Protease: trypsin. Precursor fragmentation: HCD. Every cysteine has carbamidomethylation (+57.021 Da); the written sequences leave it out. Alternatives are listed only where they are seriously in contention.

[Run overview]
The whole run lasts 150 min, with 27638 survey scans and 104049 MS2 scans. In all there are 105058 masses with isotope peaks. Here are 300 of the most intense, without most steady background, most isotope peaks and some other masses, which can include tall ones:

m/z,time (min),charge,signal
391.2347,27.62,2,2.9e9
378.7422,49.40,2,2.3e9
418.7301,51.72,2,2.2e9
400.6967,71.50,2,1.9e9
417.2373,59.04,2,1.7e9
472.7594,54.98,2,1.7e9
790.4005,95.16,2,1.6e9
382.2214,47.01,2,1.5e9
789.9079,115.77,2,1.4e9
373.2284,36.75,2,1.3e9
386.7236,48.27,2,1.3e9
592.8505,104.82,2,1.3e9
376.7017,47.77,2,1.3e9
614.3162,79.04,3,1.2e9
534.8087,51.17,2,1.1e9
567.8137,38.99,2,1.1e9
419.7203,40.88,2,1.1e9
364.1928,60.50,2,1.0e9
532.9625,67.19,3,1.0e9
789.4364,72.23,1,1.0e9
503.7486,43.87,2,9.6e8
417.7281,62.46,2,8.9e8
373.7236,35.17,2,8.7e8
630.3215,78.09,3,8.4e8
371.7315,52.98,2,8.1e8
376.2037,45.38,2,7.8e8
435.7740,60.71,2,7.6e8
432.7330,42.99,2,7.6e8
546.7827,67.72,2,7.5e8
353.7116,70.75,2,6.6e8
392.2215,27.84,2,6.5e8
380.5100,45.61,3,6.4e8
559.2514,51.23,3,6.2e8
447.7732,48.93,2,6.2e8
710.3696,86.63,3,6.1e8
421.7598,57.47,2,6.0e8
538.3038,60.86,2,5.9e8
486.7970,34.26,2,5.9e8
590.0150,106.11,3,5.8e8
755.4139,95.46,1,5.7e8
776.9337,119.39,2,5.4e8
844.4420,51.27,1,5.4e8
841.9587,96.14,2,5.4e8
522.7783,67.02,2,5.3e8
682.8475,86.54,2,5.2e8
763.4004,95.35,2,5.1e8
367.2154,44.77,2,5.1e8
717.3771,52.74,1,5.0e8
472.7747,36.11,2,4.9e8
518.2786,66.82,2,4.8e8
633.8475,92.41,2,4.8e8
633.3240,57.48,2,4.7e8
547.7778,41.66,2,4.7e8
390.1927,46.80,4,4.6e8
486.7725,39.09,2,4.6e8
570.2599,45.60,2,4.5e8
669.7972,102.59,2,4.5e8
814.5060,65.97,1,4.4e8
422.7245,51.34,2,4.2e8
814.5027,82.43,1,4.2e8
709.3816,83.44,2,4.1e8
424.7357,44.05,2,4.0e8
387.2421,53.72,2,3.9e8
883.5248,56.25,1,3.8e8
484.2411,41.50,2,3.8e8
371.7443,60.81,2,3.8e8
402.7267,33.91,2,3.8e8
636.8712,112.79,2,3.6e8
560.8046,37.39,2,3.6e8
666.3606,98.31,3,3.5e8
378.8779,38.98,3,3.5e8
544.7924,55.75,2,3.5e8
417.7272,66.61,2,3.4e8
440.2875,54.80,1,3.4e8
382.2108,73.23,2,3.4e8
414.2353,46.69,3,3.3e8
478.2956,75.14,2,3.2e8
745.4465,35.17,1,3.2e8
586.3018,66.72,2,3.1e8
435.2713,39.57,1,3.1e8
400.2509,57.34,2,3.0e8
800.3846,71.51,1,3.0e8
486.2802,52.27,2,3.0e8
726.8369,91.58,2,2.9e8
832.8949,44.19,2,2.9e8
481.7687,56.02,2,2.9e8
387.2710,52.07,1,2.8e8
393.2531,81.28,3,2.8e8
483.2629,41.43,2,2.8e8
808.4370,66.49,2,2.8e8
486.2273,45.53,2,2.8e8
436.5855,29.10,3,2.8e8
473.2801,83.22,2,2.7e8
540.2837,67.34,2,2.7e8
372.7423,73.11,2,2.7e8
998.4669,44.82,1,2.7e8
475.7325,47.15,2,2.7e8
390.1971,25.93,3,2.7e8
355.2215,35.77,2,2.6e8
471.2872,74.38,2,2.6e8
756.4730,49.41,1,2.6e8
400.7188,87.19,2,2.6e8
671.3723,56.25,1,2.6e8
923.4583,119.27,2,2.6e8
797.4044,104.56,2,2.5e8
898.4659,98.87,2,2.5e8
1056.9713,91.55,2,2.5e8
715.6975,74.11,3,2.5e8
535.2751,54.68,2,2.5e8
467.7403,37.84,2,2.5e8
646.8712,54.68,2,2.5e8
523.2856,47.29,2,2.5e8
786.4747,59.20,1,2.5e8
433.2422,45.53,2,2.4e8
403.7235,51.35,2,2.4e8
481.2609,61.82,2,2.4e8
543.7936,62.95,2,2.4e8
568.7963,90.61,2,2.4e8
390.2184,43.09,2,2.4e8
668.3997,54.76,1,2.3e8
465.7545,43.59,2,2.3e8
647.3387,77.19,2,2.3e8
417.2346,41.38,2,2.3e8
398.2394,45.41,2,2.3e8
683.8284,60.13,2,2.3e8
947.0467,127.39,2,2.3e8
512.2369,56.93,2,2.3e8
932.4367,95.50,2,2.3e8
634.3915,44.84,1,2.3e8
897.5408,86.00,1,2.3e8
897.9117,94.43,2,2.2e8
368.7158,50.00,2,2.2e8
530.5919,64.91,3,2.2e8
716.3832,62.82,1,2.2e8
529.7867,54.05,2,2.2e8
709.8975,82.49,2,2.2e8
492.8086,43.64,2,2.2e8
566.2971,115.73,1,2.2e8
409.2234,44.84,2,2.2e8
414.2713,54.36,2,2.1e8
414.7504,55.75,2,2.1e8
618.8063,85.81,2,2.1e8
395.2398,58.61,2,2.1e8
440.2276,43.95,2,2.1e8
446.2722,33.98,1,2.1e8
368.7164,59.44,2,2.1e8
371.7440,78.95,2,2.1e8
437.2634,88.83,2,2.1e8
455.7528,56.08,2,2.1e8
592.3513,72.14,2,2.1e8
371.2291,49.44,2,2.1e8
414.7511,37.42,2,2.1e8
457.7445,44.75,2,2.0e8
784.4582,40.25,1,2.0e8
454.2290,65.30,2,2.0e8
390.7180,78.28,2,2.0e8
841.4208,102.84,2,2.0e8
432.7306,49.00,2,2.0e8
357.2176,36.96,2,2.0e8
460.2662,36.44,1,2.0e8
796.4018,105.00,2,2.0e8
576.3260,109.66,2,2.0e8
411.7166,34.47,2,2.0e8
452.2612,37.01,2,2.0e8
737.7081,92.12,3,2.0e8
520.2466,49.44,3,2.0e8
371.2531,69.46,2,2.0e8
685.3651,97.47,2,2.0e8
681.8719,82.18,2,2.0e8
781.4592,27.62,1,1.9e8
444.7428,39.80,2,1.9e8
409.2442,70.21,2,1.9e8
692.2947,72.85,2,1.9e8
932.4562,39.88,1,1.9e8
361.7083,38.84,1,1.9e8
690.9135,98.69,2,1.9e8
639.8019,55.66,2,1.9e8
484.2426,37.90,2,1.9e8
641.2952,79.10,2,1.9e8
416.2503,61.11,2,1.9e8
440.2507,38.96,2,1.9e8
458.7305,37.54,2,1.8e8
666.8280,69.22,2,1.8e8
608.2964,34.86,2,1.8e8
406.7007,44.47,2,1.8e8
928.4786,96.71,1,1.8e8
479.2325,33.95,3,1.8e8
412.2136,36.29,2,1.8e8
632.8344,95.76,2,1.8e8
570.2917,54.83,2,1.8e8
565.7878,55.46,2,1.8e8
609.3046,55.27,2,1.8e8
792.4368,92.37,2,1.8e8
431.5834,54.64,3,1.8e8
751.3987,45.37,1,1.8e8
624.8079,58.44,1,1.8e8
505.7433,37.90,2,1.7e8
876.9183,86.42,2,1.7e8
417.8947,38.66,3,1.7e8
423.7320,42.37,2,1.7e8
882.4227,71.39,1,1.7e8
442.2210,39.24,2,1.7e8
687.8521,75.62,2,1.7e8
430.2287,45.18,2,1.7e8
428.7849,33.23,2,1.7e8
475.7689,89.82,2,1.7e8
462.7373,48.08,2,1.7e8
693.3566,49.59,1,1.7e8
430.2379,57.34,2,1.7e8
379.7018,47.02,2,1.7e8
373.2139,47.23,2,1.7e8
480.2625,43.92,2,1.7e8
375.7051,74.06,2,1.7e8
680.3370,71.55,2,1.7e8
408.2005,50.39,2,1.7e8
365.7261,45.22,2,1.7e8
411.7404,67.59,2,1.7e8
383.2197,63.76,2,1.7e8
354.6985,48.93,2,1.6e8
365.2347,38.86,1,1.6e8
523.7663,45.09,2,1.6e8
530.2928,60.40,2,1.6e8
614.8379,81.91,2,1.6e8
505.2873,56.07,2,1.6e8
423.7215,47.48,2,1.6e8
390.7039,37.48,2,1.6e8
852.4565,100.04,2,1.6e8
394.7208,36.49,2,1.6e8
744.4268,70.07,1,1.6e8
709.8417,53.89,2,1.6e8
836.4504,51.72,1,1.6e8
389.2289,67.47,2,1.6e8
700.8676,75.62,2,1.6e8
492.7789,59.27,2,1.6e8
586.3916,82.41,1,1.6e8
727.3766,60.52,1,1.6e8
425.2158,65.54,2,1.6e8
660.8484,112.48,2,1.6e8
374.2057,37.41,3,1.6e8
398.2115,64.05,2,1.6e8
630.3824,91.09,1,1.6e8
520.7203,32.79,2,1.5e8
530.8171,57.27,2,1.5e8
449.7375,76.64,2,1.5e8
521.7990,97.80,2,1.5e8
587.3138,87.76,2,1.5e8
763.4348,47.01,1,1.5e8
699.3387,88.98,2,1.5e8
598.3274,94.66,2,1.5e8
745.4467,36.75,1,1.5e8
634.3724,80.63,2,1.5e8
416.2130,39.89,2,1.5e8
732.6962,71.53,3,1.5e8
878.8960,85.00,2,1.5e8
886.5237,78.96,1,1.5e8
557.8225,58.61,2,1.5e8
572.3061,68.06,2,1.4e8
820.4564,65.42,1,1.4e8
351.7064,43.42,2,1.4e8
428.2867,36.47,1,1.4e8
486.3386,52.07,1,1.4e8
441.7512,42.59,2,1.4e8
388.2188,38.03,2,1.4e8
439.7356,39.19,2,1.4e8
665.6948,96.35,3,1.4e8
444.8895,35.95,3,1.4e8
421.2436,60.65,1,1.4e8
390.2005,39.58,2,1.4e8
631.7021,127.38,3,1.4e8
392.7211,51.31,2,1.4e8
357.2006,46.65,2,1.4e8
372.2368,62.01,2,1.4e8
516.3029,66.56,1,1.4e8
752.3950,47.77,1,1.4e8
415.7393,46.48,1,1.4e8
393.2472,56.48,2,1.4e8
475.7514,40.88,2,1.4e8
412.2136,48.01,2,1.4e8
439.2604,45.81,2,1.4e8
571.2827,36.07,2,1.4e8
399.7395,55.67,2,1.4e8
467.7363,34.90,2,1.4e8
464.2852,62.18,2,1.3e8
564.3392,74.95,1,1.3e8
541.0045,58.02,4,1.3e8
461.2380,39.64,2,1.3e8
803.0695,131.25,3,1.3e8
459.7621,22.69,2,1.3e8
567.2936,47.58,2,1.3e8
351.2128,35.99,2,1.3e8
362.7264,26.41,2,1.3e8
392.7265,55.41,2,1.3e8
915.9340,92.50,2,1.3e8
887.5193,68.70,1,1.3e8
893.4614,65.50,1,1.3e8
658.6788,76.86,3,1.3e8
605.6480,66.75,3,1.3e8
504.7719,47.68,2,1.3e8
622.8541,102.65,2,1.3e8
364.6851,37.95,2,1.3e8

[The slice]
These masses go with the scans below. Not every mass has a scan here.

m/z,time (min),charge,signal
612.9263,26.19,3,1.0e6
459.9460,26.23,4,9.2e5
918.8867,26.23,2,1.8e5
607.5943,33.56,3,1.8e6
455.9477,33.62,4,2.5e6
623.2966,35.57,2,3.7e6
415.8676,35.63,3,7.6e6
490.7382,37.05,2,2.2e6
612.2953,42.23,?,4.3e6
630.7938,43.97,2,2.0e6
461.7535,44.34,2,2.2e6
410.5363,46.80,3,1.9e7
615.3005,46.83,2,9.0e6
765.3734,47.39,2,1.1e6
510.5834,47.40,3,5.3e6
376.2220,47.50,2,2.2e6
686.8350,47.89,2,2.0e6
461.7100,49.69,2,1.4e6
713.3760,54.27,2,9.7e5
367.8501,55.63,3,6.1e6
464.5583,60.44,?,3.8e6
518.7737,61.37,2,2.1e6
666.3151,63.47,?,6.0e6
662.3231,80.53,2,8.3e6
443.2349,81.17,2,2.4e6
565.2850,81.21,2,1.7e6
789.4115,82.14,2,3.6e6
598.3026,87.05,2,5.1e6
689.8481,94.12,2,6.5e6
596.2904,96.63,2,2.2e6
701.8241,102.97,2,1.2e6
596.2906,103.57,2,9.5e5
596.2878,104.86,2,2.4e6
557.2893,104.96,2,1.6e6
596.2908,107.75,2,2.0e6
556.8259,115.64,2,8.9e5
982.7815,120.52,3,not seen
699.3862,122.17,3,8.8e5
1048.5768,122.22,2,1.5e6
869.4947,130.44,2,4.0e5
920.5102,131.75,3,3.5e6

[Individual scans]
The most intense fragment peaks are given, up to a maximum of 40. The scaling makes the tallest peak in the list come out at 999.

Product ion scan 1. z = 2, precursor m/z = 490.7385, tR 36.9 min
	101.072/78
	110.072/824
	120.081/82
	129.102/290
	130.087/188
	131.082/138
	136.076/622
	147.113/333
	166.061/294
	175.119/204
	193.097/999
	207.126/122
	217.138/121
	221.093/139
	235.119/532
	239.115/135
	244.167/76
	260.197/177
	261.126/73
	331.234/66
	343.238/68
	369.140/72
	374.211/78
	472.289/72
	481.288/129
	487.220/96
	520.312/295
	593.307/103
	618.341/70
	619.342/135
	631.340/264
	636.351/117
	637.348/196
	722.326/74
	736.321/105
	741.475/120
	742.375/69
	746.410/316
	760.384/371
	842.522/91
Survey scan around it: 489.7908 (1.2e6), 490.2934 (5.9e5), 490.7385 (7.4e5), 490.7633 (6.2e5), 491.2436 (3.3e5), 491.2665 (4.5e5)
Likeliest peptide: GYEGNEALK
Est. probability: 0.99
Assigned peaks: 147.113 y1; 260.197 y2; 331.234 y3; 631.340 y6; 760.384 y7; 221.093 b2; 129.102 y1-H2O; 130.087 y1-NH3; 742.375 y7-H2O; 193.097 a2; 136.076 immonium Y

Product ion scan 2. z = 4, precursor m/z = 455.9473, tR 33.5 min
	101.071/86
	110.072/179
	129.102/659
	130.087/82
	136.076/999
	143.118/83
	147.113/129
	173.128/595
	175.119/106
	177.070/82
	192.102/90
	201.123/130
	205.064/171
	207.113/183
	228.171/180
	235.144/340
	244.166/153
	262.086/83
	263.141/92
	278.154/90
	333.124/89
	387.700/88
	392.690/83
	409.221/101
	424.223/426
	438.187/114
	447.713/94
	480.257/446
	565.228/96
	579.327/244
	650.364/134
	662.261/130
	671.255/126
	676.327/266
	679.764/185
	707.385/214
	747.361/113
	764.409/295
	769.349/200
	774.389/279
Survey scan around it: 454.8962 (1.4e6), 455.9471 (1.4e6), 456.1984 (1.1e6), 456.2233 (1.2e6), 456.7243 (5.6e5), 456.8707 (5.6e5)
Likeliest peptide: VYTVDNSQDHSHCMK
Est. probability: 0.90
Assigned peaks: 147.113 y1; 278.154 y2; 438.187 y3; 565.228 y9^2; 679.764 y11^2; 263.141 b2; 129.102 y1-H2O; 130.087 y1-NH3; 671.255 y11-NH3^2; 235.144 a2; 101.071 immonium Q; 110.072 immonium H; 136.076 immonium Y

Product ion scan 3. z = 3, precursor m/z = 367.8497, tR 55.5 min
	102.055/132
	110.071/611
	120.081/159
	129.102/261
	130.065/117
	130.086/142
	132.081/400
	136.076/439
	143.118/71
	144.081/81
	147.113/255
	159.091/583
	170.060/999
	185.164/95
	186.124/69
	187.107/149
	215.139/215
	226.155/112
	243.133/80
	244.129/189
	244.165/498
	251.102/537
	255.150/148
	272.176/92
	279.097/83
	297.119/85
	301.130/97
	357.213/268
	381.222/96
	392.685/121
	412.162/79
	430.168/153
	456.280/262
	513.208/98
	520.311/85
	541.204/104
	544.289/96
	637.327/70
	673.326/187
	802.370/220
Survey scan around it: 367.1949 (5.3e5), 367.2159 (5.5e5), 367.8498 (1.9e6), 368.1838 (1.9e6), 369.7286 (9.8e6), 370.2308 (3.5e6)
Likeliest peptide: WLEEYHPK
Est. probability: 0.99
Assigned peaks: 147.113 y1; 244.165 y2; 381.222 y3; 544.289 y4; 673.326 y5; 802.370 y6; 129.102 y1-H2O; 130.086 y1-NH3; 226.155 y2-H2O; 392.685 y6-H2O^2; 272.176 a2; 412.162 internal-EYH-H2O; 430.168 internal-EYH; 102.055 immonium E; 110.071 immonium H; 136.076 immonium Y; 159.091 immonium W

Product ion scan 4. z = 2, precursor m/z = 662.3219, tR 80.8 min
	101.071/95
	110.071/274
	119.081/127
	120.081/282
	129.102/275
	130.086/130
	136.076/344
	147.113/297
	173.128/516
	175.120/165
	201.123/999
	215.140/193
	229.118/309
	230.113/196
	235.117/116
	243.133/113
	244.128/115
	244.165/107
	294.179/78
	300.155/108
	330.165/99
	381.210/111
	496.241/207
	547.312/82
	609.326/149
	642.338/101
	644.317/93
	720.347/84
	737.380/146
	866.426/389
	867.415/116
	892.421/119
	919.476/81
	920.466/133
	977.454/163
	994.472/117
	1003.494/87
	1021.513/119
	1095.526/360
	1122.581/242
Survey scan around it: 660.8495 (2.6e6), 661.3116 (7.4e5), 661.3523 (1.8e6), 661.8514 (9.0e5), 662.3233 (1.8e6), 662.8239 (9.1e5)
Likeliest peptide: DITQEQIDSFK
Est. probability: 0.99
Assigned peaks: 147.113 y1; 294.179 y2; 381.210 y3; 496.241 y4; 609.326 y5; 737.380 y6; 866.426 y7; 994.472 y8; 1095.526 y9; 229.118 b2; 330.165 b3; 129.102 y1-H2O; 130.086 y1-NH3; 720.347 y6-NH3; 977.454 y8-NH3; 201.123 a2; 215.140 internal-IT; 230.113 internal-TQ; 101.071 immonium Q; 120.081 immonium F

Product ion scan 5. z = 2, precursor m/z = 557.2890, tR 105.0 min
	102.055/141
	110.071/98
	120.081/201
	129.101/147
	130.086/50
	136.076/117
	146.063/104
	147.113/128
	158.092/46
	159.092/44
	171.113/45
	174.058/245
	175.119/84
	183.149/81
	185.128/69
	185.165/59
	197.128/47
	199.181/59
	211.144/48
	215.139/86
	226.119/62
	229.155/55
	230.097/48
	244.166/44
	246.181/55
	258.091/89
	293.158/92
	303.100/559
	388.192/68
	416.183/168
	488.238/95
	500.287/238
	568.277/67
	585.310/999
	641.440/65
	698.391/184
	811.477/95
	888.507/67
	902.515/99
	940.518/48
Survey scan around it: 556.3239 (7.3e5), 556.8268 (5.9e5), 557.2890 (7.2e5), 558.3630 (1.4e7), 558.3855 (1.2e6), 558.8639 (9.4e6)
Likeliest peptide: [Acetyl]-MELLPQGQR
Est. probability: 0.99
Assigned peaks: 175.119 y1; 585.310 y5; 293.158 y5^2; 698.391 y6; 811.477 y7; 940.518 y8; 174.058 b1; 303.100 b2; 416.183 b3; 158.092 y1-NH3; 568.277 y5-NH3; 146.063 a1; 388.192 a3; 183.149 internal-LP-CO; 211.144 internal-LP; 226.119 internal-PQ; 102.055 immonium E

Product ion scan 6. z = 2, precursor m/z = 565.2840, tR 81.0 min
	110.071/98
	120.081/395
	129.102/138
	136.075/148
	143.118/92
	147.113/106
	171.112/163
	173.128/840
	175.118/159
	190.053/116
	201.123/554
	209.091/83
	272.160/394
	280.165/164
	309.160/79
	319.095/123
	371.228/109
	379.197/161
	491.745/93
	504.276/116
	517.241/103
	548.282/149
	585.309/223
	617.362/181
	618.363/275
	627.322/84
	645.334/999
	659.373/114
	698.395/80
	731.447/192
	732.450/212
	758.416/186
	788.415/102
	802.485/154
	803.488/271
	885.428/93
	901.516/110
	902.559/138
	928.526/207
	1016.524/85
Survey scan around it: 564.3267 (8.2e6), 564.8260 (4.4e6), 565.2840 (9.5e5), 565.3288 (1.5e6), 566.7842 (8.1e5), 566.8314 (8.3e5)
Relative to scan 5, this peptide measures about 15.99 Da heavier. Recurring here: that scan's y1, y5 and y6. Shifted by that mass: that scan's b1 to 190.053, b2 to 319.095.
Likeliest peptide: [Acetyl]-M[Oxidation]ELLPQGQR
Est. probability: 0.90
Assigned peaks: 175.118 y1; 585.309 y5; 698.395 y6; 190.053 b1; 319.095 b2

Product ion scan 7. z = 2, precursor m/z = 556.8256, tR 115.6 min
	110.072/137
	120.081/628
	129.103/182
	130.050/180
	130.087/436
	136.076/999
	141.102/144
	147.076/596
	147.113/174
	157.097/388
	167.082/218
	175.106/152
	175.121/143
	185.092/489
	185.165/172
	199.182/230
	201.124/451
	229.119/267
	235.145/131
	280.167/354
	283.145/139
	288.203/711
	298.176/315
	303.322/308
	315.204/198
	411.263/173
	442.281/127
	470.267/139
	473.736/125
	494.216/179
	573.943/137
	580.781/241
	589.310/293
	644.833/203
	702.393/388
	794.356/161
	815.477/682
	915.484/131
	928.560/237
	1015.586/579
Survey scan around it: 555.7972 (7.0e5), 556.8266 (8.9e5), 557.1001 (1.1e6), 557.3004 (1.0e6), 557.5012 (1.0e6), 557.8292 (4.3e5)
Likeliest peptide: PSILIWDLR
Est. probability: 0.99
Assigned peaks: 175.121 y1; 288.203 y2; 589.310 y4; 702.393 y5; 815.477 y6; 928.560 y7; 1015.586 y8; 185.092 b2; 298.176 b3; 411.263 b4; 167.082 b2-H2O; 280.167 b3-H2O; 157.097 a2; 201.124 internal-SI; 229.119 internal-DL

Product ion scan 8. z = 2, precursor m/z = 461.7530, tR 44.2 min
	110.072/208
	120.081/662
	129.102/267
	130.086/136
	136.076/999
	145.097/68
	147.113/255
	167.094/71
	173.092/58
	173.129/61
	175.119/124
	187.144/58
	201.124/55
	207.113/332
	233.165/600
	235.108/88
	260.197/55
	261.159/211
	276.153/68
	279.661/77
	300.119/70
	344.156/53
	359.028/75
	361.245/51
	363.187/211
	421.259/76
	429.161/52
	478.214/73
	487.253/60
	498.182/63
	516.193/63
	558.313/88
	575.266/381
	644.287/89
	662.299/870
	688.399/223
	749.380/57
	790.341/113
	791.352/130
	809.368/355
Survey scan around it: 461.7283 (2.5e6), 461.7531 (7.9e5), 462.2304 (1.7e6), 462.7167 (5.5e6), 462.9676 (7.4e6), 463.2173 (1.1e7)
Likeliest peptide: AYNNVTLK
Est. probability: 0.95
Assigned peaks: 147.113 y1; 260.197 y2; 361.245 y3; 688.399 y6; 235.108 b2; 129.102 y1-H2O; 130.086 y1-NH3; 207.113 a2; 136.076 immonium Y

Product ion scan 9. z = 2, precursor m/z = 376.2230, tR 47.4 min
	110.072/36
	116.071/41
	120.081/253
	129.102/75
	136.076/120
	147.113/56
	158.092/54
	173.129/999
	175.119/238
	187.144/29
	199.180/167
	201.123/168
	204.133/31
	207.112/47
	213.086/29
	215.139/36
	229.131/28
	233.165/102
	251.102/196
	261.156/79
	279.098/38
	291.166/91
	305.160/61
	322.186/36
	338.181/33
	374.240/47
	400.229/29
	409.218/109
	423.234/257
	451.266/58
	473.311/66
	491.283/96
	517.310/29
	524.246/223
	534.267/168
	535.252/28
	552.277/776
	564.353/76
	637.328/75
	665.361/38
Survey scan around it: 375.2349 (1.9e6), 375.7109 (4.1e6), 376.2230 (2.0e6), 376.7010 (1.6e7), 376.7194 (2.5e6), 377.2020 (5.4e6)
Likeliest peptide: FITVSGK
Est. probability: 0.90
Assigned peaks: 147.113 y1; 204.133 y2; 291.166 y3; 491.283 y5; 261.156 b2; 129.102 y1-H2O; 233.165 a2; 120.081 immonium F

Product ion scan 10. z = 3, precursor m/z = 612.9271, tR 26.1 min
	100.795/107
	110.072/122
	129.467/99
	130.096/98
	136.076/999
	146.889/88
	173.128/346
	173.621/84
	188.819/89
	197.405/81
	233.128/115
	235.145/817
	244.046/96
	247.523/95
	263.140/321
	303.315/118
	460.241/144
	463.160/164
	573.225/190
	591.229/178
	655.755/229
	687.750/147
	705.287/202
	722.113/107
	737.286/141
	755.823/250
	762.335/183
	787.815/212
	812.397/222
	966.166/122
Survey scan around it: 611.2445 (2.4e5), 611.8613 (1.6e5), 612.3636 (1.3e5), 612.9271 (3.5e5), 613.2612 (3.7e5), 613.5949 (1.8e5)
Against scan 2, the neutral mass is about 16.00 Da heavier. Shared peaks include that scan's b2. Shifted by that mass, divided by the ion's charge: that scan's y9^2 to 573.225, y11^2 to 687.750.
Likeliest peptide: VYTVDNSQDHSHCM[Oxidation]K
Est. probability: 0.90
Assigned peaks: 591.229 y4; 573.225 y9^2; 687.750 y11^2; 737.286 y12^2; 787.815 y13^2; 263.140 b2; 655.755 y11-CH4SO^2; 705.287 y12-CH4SO^2; 762.335 b7-NH3; 235.145 a2; 110.072 immonium H; 136.076 immonium Y

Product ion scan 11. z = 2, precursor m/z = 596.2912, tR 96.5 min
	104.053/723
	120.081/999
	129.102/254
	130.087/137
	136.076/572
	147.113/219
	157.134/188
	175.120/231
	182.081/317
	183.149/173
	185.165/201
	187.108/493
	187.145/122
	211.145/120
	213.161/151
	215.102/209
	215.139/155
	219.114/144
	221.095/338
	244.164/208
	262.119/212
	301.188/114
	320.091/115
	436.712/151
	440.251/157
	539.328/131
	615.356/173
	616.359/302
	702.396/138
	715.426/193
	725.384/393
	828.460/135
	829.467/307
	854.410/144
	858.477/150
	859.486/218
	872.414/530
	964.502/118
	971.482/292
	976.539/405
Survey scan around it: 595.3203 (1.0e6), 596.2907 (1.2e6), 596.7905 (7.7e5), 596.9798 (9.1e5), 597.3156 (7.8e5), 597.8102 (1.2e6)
Likeliest peptide: LPAASLGDM[Oxidation]VMA
Est. probability: 0.80
Assigned peaks: 221.095 y2; 211.145 b2; 440.251 b5; 725.384 b8; 872.414 b9; 971.482 b10; 854.410 b9-H2O; 183.149 a2; 320.091 internal-GDM[Oxidation]; 104.053 immonium M

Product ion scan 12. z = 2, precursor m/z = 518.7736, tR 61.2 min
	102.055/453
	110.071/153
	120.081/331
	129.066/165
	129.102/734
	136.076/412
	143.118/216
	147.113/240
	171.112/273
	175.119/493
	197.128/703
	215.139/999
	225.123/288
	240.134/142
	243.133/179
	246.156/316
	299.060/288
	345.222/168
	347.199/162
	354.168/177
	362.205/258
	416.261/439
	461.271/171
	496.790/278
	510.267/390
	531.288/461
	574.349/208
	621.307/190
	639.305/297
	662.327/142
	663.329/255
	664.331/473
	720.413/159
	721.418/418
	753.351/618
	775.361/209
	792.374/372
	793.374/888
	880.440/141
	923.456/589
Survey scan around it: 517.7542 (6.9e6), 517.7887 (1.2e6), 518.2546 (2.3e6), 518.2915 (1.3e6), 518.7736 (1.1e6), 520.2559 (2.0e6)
Likeliest peptide: LGLNEYATR
Est. probability: 0.99
Assigned peaks: 175.119 y1; 347.199 y3; 510.267 y4; 639.305 y5; 753.351 y6; 923.456 y8; 171.112 b2; 143.118 a2; 102.055 immonium E; 136.076 immonium Y

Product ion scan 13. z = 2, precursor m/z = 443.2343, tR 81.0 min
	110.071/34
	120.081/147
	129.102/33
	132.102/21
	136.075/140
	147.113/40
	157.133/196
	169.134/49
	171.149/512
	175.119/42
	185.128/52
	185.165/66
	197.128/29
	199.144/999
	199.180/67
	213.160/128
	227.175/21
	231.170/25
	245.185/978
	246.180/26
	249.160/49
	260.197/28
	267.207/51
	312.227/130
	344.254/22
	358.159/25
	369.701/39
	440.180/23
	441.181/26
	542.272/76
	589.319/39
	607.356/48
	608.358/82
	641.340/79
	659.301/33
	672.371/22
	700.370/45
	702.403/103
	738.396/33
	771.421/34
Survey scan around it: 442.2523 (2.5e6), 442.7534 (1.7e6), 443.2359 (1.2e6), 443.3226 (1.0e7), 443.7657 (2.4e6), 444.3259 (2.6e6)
Likeliest peptide: FPVFYGR
Est. probability: 0.75
Assigned peaks: 175.119 y1; 542.272 y4; 641.340 y5; 738.396 y6; 369.701 y6^2; 120.081 immonium F; 136.075 immonium Y

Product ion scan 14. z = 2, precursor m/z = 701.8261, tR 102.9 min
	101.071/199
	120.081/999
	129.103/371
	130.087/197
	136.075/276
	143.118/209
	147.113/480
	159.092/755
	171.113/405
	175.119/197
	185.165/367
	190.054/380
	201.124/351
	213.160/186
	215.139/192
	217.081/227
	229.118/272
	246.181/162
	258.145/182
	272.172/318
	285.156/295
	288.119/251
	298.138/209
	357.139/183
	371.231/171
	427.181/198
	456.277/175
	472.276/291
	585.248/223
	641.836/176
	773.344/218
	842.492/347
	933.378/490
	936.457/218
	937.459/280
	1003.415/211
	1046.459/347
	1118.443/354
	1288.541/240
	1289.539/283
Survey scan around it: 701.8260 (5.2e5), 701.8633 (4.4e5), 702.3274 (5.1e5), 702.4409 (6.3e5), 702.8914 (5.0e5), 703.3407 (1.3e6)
Likeliest peptide: IGWLCGYDGSFK
Est. probability: 0.99
Assigned peaks: 147.113 y1; 773.344 y7; 933.378 y8; 1046.459 y9; 171.113 b2; 129.103 y1-H2O; 130.087 y1-NH3; 143.118 a2; 120.081 immonium F; 136.075 immonium Y; 159.092 immonium W

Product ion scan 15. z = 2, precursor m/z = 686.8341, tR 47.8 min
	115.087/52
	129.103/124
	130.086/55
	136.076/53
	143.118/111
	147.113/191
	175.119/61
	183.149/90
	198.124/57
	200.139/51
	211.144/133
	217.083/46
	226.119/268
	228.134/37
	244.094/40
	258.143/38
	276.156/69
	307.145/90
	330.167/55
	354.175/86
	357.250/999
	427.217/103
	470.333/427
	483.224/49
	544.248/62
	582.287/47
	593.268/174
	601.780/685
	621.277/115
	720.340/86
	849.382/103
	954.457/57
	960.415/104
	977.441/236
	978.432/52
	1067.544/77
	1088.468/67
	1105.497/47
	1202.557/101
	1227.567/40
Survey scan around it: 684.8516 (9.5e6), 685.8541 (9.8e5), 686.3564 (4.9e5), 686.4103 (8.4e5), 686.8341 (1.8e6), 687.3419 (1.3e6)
Likeliest peptide: GLPQQEVSEEEK
Est. probability: 0.99
Assigned peaks: 147.113 y1; 276.156 y2; 621.277 y5; 720.340 y6; 849.382 y7; 977.441 y8; 1105.497 y9; 1202.557 y10; 601.780 y10^2; 129.103 y1-H2O; 130.086 y1-NH3; 258.143 y2-H2O; 960.415 y8-NH3; 1088.468 y9-NH3; 544.248 y9-H2O^2; 593.268 y10-NH3^2; 143.118 a2; 183.149 internal-LP-CO; 198.124 internal-PQ-CO; 211.144 internal-LP; 217.083 internal-SE; 226.119 internal-PQ; 354.175 internal-PQQ; 582.287 internal-PQQEV

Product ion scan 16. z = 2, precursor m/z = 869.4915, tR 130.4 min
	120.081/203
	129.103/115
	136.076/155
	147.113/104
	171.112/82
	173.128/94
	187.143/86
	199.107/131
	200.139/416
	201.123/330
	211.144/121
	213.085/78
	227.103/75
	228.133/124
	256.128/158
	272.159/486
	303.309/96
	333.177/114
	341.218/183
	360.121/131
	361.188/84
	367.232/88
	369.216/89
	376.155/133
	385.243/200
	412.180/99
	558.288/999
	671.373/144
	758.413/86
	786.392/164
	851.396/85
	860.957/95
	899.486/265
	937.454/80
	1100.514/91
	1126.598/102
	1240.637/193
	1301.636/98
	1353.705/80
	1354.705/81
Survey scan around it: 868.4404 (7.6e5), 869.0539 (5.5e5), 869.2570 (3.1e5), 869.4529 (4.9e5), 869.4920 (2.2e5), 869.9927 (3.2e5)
Likeliest peptide: SLALLNNLLDIPQADK
Est. probability: 0.99
Assigned peaks: 147.113 y1; 333.177 y3; 558.288 y5; 671.373 y6; 786.392 y7; 899.486 y8; 1126.598 y10; 1240.637 y11; 201.123 b2; 272.159 b3; 385.243 b4; 129.103 y1-H2O; 367.232 b4-H2O; 173.128 a2; 200.139 internal-LN-CO; 211.144 internal-IP; 228.133 internal-LN; 341.218 internal-LLN; 412.180 internal-PQAD

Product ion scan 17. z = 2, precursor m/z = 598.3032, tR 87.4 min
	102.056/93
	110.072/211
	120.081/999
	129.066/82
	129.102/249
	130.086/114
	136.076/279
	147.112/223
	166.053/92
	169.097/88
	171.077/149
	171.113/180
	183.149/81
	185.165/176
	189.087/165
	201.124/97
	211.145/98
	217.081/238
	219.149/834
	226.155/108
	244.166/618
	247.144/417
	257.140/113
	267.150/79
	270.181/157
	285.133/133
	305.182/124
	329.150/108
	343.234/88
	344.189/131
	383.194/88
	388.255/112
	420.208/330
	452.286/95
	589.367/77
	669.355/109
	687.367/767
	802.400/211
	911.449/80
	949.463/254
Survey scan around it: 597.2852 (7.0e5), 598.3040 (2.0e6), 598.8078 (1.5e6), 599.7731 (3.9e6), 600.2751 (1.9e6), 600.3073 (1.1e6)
Likeliest peptide: TDENFVFVPK
Est. probability: 0.99
Assigned peaks: 147.112 y1; 244.166 y2; 343.234 y3; 589.367 y5; 217.081 b2; 129.102 y1-H2O; 130.086 y1-NH3; 226.155 y2-H2O; 189.087 a2; 102.056 immonium E; 120.081 immonium F

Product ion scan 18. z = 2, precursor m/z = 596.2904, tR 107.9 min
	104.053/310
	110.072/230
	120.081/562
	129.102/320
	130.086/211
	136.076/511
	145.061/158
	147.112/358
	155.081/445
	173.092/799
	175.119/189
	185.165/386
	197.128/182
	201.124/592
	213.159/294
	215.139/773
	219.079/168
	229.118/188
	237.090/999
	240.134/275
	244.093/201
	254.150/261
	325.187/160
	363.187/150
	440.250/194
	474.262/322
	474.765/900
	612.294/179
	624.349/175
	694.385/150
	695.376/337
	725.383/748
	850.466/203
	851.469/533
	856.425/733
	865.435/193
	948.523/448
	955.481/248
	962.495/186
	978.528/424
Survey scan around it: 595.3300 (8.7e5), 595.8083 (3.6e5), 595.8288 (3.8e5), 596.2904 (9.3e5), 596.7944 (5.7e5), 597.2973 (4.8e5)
Likeliest peptide: LPAASLGDMVM[Oxidation]A
Est. probability: 0.75
Assigned peaks: 237.090 y2; 440.250 b5; 725.383 b8; 856.425 b9; 955.481 b10; 173.092 y2-CH4SO; 219.079 y2-H2O; 240.134 internal-PAA; 104.053 immonium M

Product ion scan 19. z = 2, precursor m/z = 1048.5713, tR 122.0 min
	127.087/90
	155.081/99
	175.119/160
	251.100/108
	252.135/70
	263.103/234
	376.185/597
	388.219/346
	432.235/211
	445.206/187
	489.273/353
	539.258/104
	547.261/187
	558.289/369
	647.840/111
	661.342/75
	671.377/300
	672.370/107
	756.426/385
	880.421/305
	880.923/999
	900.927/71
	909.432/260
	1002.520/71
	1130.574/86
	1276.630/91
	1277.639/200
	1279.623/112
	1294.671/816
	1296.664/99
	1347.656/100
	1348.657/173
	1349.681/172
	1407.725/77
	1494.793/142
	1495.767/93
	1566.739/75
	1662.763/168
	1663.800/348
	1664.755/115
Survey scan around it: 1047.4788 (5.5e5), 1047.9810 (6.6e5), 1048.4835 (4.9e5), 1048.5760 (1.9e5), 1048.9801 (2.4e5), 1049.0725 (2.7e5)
Likeliest peptide: DFILISLPQNAQPVTAPGSK
Est. probability: 0.90
Assigned peaks: 388.219 y4; 756.426 y8; 1294.671 y13; 647.840 y13^2; 1494.793 y15; 263.103 b2; 376.185 b3; 489.273 b4; 1277.639 y13-NH3; 671.377 b6-H2O; 127.087 internal-PG-CO; 155.081 internal-PG; 539.258 internal-PQNAQ

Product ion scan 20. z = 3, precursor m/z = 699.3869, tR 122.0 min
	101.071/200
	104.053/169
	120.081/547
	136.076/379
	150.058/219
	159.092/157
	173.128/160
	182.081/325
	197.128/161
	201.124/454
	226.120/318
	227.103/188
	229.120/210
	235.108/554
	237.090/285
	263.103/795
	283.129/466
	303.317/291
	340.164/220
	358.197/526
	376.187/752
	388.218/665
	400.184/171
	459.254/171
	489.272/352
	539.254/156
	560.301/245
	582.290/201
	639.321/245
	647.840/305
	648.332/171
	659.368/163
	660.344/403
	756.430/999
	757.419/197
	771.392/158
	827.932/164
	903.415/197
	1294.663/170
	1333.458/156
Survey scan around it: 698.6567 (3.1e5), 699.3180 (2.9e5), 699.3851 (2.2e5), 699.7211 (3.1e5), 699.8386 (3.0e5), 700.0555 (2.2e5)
Same neutral mass as scan 19, at another charge and at about the same time. The peaks in common include that scan's b2, b3, b4, y4, y8, y13 and y13^2.
Likeliest peptide: DFILISLPQNAQPVTAPGSK
Est. probability: 0.90
Assigned peaks: 388.218 y4; 459.254 y5; 560.301 y6; 659.368 y7; 756.430 y8; 1294.663 y13; 647.840 y13^2; 263.103 b2; 376.187 b3; 489.272 b4; 639.321 y13-NH3^2; 235.108 a2; 173.128 internal-IS-CO; 197.128 internal-PV; 201.124 internal-IS; 226.120 internal-PQ; 539.254 internal-PQNAQ; 101.071 immonium Q; 120.081 immonium F

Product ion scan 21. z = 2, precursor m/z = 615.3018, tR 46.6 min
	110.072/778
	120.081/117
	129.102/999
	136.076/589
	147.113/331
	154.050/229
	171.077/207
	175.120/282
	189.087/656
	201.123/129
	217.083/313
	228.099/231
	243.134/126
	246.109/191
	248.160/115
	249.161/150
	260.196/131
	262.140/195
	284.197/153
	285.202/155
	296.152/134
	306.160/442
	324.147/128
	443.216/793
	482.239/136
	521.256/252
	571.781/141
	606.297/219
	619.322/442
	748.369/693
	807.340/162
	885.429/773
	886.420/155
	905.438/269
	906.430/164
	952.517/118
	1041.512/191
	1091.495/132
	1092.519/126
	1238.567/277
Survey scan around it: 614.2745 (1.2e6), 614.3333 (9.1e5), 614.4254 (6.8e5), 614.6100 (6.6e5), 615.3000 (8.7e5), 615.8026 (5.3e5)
Likeliest peptide: STGVHEALEMR
Est. probability: 0.99
Assigned peaks: 175.120 y1; 306.160 y2; 619.322 y5; 748.369 y6; 885.429 y7; 443.216 y7^2; 1041.512 y9; 521.256 y9^2; 571.781 y10^2; 189.087 b2; 246.109 b3; 482.239 b5; 171.077 b2-H2O; 228.099 b3-H2O; 906.430 b9-H2O; 606.297 precursor-H2O^2; 243.134 internal-LE; 110.072 immonium H

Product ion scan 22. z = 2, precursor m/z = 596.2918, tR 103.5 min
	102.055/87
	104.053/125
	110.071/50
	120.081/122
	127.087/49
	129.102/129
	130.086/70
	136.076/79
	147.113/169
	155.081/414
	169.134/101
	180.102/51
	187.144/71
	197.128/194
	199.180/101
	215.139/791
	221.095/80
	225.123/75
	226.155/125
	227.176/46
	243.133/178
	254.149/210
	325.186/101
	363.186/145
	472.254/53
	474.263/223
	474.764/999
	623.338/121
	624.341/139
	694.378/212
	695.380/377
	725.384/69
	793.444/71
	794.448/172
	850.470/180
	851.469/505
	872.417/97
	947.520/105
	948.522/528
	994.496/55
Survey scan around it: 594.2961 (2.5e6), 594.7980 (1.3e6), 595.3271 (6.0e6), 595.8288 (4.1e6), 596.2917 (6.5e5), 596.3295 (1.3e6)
Likeliest peptide: LPAASLGDM[Oxidation]VMA
Est. probability: 0.70
Assigned peaks: 221.095 y2; 725.384 b8; 872.417 b9; 104.053 immonium M

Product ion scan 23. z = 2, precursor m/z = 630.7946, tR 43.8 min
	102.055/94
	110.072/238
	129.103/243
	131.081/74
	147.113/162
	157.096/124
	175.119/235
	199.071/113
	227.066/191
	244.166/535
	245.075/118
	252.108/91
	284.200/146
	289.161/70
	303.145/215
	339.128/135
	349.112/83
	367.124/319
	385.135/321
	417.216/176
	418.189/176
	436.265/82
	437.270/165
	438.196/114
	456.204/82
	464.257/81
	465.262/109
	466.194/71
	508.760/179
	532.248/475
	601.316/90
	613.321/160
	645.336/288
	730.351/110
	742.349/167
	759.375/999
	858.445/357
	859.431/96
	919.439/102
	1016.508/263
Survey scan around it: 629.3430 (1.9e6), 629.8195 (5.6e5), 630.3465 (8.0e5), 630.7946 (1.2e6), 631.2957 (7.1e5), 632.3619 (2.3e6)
Likeliest peptide: EDGTVNIDQNR
Est. probability: 0.99
Assigned peaks: 175.119 y1; 289.161 y2; 417.216 y3; 532.248 y4; 645.336 y5; 759.375 y6; 858.445 y7; 1016.508 y9; 508.760 y9^2; 245.075 b2; 742.349 y6-NH3; 227.066 b2-H2O; 385.135 b4-H2O; 102.055 a1

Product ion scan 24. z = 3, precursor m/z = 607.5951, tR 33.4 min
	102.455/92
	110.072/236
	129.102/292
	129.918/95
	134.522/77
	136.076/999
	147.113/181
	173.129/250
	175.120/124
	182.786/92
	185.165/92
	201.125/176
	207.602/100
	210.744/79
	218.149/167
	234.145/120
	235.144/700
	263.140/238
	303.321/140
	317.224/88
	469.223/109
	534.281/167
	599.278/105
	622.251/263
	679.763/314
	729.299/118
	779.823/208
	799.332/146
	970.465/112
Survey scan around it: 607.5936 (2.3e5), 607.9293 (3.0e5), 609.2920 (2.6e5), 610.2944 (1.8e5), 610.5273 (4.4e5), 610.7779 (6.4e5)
Same neutral mass as scan 2, in a different charge state and at about the same time. Shared peaks include scan 2's b2, y1 and y11^2.
Likeliest peptide: VYTVDNSQDHSHCMK
Est. probability: 0.90
Assigned peaks: 147.113 y1; 799.332 y6; 622.251 y10^2; 679.763 y11^2; 729.299 y12^2; 779.823 y13^2; 263.140 b2; 129.102 y1-H2O; 235.144 a2; 173.129 internal-TV-CO; 201.125 internal-TV; 110.072 immonium H; 136.076 immonium Y

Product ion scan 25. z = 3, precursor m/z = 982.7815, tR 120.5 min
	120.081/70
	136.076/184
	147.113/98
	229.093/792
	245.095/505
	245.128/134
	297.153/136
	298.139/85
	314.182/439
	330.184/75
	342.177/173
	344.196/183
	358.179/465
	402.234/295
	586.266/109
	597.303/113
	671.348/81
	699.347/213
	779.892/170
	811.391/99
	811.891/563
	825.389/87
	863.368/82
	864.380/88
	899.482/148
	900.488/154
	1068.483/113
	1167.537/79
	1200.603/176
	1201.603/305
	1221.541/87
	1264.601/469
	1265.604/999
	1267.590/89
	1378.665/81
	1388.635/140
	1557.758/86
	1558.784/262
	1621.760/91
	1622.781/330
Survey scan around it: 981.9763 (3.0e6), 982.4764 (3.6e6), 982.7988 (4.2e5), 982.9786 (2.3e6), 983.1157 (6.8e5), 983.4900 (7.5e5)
Likeliest peptide: YVAGGGYNVGNYYLQCVQDFDSETVK
Est. probability: 0.60
Assigned peaks: 147.113 y1; 825.389 y7; 1068.483 y9; 1167.537 y10; 1221.541 y20^2; 245.128 b2-H2O; 864.380 b9-NH3; 120.081 immonium F; 136.076 immonium Y

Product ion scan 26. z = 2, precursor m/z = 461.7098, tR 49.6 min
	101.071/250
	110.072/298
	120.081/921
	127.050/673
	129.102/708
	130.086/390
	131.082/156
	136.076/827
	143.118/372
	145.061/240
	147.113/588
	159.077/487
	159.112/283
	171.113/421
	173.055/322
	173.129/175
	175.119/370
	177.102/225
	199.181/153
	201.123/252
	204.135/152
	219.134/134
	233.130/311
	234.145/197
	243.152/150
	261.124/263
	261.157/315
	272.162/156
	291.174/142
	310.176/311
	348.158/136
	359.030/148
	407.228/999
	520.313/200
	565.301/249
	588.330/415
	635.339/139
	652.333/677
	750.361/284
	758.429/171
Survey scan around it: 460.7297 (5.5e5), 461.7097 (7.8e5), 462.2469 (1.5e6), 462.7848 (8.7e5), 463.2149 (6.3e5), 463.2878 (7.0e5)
Likeliest peptide: GDDDIPYK
Est. probability: 0.99
Assigned peaks: 147.113 y1; 310.176 y2; 407.228 y3; 520.313 y4; 635.339 y5; 750.361 y6; 173.055 b2; 129.102 y1-H2O; 130.086 y1-NH3; 145.061 a2; 136.076 immonium Y

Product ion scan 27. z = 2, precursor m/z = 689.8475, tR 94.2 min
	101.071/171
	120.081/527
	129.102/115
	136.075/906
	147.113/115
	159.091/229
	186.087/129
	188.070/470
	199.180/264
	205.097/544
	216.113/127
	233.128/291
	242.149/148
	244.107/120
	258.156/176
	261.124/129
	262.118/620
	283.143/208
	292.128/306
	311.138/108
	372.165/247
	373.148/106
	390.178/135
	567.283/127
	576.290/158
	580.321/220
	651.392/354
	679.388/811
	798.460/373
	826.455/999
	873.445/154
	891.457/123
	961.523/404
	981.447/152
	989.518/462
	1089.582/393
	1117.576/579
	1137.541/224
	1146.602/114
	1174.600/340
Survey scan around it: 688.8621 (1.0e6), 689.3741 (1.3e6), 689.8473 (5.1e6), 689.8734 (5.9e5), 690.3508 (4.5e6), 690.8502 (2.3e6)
Likeliest peptide: LQGVASLFGEDDK
Est. probability: 0.30
Assigned peaks: 147.113 y1; 981.447 y9; 1137.541 y11; 242.149 b2; 129.102 y1-H2O; 651.392 b7-H2O; 798.460 b8-H2O; 101.071 immonium Q; 120.081 immonium F

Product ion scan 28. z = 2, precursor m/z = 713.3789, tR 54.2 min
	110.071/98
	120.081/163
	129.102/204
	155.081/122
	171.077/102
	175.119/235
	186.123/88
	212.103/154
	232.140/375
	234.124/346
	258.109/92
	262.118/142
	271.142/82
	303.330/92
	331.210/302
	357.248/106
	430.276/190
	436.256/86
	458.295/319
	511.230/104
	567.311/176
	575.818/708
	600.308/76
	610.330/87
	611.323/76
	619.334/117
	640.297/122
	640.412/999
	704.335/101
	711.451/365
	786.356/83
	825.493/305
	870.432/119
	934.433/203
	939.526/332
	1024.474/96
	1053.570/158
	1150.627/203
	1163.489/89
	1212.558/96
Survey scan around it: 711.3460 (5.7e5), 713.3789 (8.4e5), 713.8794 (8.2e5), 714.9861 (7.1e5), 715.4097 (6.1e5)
Likeliest peptide: TSSPNNNAPIVVGR
Est. probability: 0.99
Assigned peaks: 175.119 y1; 232.140 y2; 331.210 y3; 430.276 y4; 640.412 y6; 711.451 y7; 825.493 y8; 939.526 y9; 1053.570 y10; 1150.627 y11; 575.818 y11^2; 619.334 y12^2; 567.311 y11-NH3^2; 610.330 y12-H2O^2; 171.077 b2-H2O; 258.109 b3-H2O; 212.103 internal-PN

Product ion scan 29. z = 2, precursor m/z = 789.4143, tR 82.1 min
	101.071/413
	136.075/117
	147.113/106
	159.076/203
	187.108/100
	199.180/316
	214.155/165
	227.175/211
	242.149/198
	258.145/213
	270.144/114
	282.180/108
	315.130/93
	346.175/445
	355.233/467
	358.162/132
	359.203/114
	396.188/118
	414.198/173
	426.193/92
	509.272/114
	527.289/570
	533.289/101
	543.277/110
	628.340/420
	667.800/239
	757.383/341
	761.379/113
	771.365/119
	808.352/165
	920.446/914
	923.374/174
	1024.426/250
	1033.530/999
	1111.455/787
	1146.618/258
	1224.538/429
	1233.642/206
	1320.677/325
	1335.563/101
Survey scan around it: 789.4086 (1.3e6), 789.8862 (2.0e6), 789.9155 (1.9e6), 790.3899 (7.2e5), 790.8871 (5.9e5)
Likeliest peptide: SAVSSIIYETPAPSR
Est. probability: 0.99
Assigned peaks: 359.203 y3; 527.289 y5; 628.340 y6; 757.383 y7; 920.446 y8; 1033.530 y9; 1146.618 y10; 1233.642 y11; 1320.677 y12; 159.076 b2; 258.145 b3; 414.198 b5-H2O; 187.108 internal-VS; 199.180 internal-II-CO; 227.175 internal-II; 270.144 internal-TPA; 136.075 immonium Y

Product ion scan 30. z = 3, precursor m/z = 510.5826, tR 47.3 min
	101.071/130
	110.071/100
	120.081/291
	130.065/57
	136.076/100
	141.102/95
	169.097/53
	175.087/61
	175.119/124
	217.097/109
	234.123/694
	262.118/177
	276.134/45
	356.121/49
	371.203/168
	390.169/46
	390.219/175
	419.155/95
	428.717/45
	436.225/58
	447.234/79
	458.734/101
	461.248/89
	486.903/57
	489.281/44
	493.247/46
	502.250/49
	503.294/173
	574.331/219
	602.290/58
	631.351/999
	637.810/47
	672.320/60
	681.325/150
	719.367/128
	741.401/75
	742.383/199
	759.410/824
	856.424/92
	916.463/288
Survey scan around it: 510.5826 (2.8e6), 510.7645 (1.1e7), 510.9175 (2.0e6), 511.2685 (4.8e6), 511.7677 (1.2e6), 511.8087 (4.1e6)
Likeliest peptide: APSAAEFHTESVQR
Est. probability: 0.99
Assigned peaks: 175.119 y1; 489.281 y4; 719.367 y6; 856.424 y7; 428.717 y7^2; 502.250 y8^2; 602.290 y10^2; 637.810 y11^2; 681.325 y12^2; 486.903 y13^3; 169.097 b2; 493.247 y8-H2O^2; 672.320 y12-H2O^2; 141.102 a2; 101.071 immonium Q; 110.071 immonium H; 120.081 immonium F

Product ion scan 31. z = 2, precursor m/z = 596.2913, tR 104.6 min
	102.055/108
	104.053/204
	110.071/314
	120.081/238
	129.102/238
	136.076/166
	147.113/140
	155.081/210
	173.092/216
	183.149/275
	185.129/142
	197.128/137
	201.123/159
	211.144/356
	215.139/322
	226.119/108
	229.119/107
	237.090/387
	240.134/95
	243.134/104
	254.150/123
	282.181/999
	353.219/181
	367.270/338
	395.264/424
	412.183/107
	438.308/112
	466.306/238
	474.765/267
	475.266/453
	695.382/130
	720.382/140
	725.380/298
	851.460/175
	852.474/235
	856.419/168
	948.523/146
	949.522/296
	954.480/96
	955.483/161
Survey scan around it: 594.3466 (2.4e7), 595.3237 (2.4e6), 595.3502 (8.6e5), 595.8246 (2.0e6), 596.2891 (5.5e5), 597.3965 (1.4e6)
Likeliest peptide: LPAASLGDMVM[Oxidation]A
Est. probability: 0.99
Assigned peaks: 237.090 y2; 211.144 b2; 282.181 b3; 353.219 b4; 725.380 b8; 856.419 b9; 955.483 b10; 173.092 y2-CH4SO; 183.149 a2; 240.134 internal-PAA; 104.053 immonium M

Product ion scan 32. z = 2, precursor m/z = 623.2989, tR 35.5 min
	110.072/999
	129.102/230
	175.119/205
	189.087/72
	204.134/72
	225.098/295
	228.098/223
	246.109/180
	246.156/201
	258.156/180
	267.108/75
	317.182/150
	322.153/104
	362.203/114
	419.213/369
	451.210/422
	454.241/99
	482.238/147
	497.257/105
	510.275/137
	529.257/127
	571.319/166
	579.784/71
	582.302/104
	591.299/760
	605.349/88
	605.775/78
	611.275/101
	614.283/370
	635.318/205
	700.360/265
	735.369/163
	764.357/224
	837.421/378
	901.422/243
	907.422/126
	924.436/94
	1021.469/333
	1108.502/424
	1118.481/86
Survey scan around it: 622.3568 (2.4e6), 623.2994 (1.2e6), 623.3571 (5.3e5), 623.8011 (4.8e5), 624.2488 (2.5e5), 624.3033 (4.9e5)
Compared with scan 21, the neutral mass is about 15.99 Da heavier. Shared peaks include scan 21's b2, b3, b5 and y1. Moved by the same mass, divided by the ion's charge: that scan's y2 to 322.153, y5 to 635.318, y6 to 764.357, y7 to 901.422, y7^2 to 451.210.
Likeliest peptide: STGVHEALEM[Oxidation]R
Est. probability: 0.99
Assigned peaks: 175.119 y1; 322.153 y2; 635.318 y5; 764.357 y6; 901.422 y7; 451.210 y7^2; 529.257 y9^2; 579.784 y10^2; 189.087 b2; 246.109 b3; 482.238 b5; 611.275 b6; 924.436 b9; 258.156 y2-CH4SO; 571.319 y5-CH4SO; 700.360 y6-CH4SO; 837.421 y7-CH4SO; 419.213 y7-CH4SO^2; 497.257 y9-CH4SO^2; 228.098 b3-H2O; 454.241 a5; 591.299 precursor-CH4SO^2; 614.283 precursor-H2O^2; 267.108 internal-HE; 110.072 immonium H

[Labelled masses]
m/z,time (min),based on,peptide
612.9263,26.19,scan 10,VYTVDNSQDHSHCM[Oxidation]K
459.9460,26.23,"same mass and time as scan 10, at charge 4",VYTVDNSQDHSHCM[Oxidation]K
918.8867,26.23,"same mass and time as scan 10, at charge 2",VYTVDNSQDHSHCM[Oxidation]K
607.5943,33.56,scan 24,VYTVDNSQDHSHCMK
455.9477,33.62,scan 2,VYTVDNSQDHSHCMK
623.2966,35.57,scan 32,STGVHEALEM[Oxidation]R
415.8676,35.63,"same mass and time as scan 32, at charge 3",STGVHEALEM[Oxidation]R
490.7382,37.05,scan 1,GYEGNEALK
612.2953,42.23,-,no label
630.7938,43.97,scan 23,EDGTVNIDQNR
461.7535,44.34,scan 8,AYNNVTLK
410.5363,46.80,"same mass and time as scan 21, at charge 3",STGVHEALEMR
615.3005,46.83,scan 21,STGVHEALEMR
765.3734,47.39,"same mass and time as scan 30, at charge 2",APSAAEFHTESVQR
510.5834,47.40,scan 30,APSAAEFHTESVQR
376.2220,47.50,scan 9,FITVSGK
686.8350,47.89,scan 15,GLPQQEVSEEEK
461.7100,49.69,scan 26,GDDDIPYK
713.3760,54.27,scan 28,TSSPNNNAPIVVGR
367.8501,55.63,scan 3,WLEEYHPK
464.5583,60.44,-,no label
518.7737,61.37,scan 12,LGLNEYATR
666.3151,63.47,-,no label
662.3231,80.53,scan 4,DITQEQIDSFK
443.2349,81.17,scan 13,FPVFYGR (uncertain)
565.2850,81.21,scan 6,[Acetyl]-M[Oxidation]ELLPQGQR
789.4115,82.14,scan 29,SAVSSIIYETPAPSR
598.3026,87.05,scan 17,TDENFVFVPK
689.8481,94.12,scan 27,LQGVASLFGEDDK (only a guess)
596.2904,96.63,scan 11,LPAASLGDM[Oxidation]VMA (uncertain)
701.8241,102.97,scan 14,IGWLCGYDGSFK
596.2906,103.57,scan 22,LPAASLGDM[Oxidation]VMA (uncertain)
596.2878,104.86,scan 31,LPAASLGDMVM[Oxidation]A
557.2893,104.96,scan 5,[Acetyl]-MELLPQGQR
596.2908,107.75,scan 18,LPAASLGDMVM[Oxidation]A (uncertain)
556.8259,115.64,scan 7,PSILIWDLR
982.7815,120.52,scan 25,YVAGGGYNVGNYYLQCVQDFDSETVK (uncertain)
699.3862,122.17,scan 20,DFILISLPQNAQPVTAPGSK
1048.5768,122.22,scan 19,DFILISLPQNAQPVTAPGSK
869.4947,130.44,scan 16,SLALLNNLLDIPQADK
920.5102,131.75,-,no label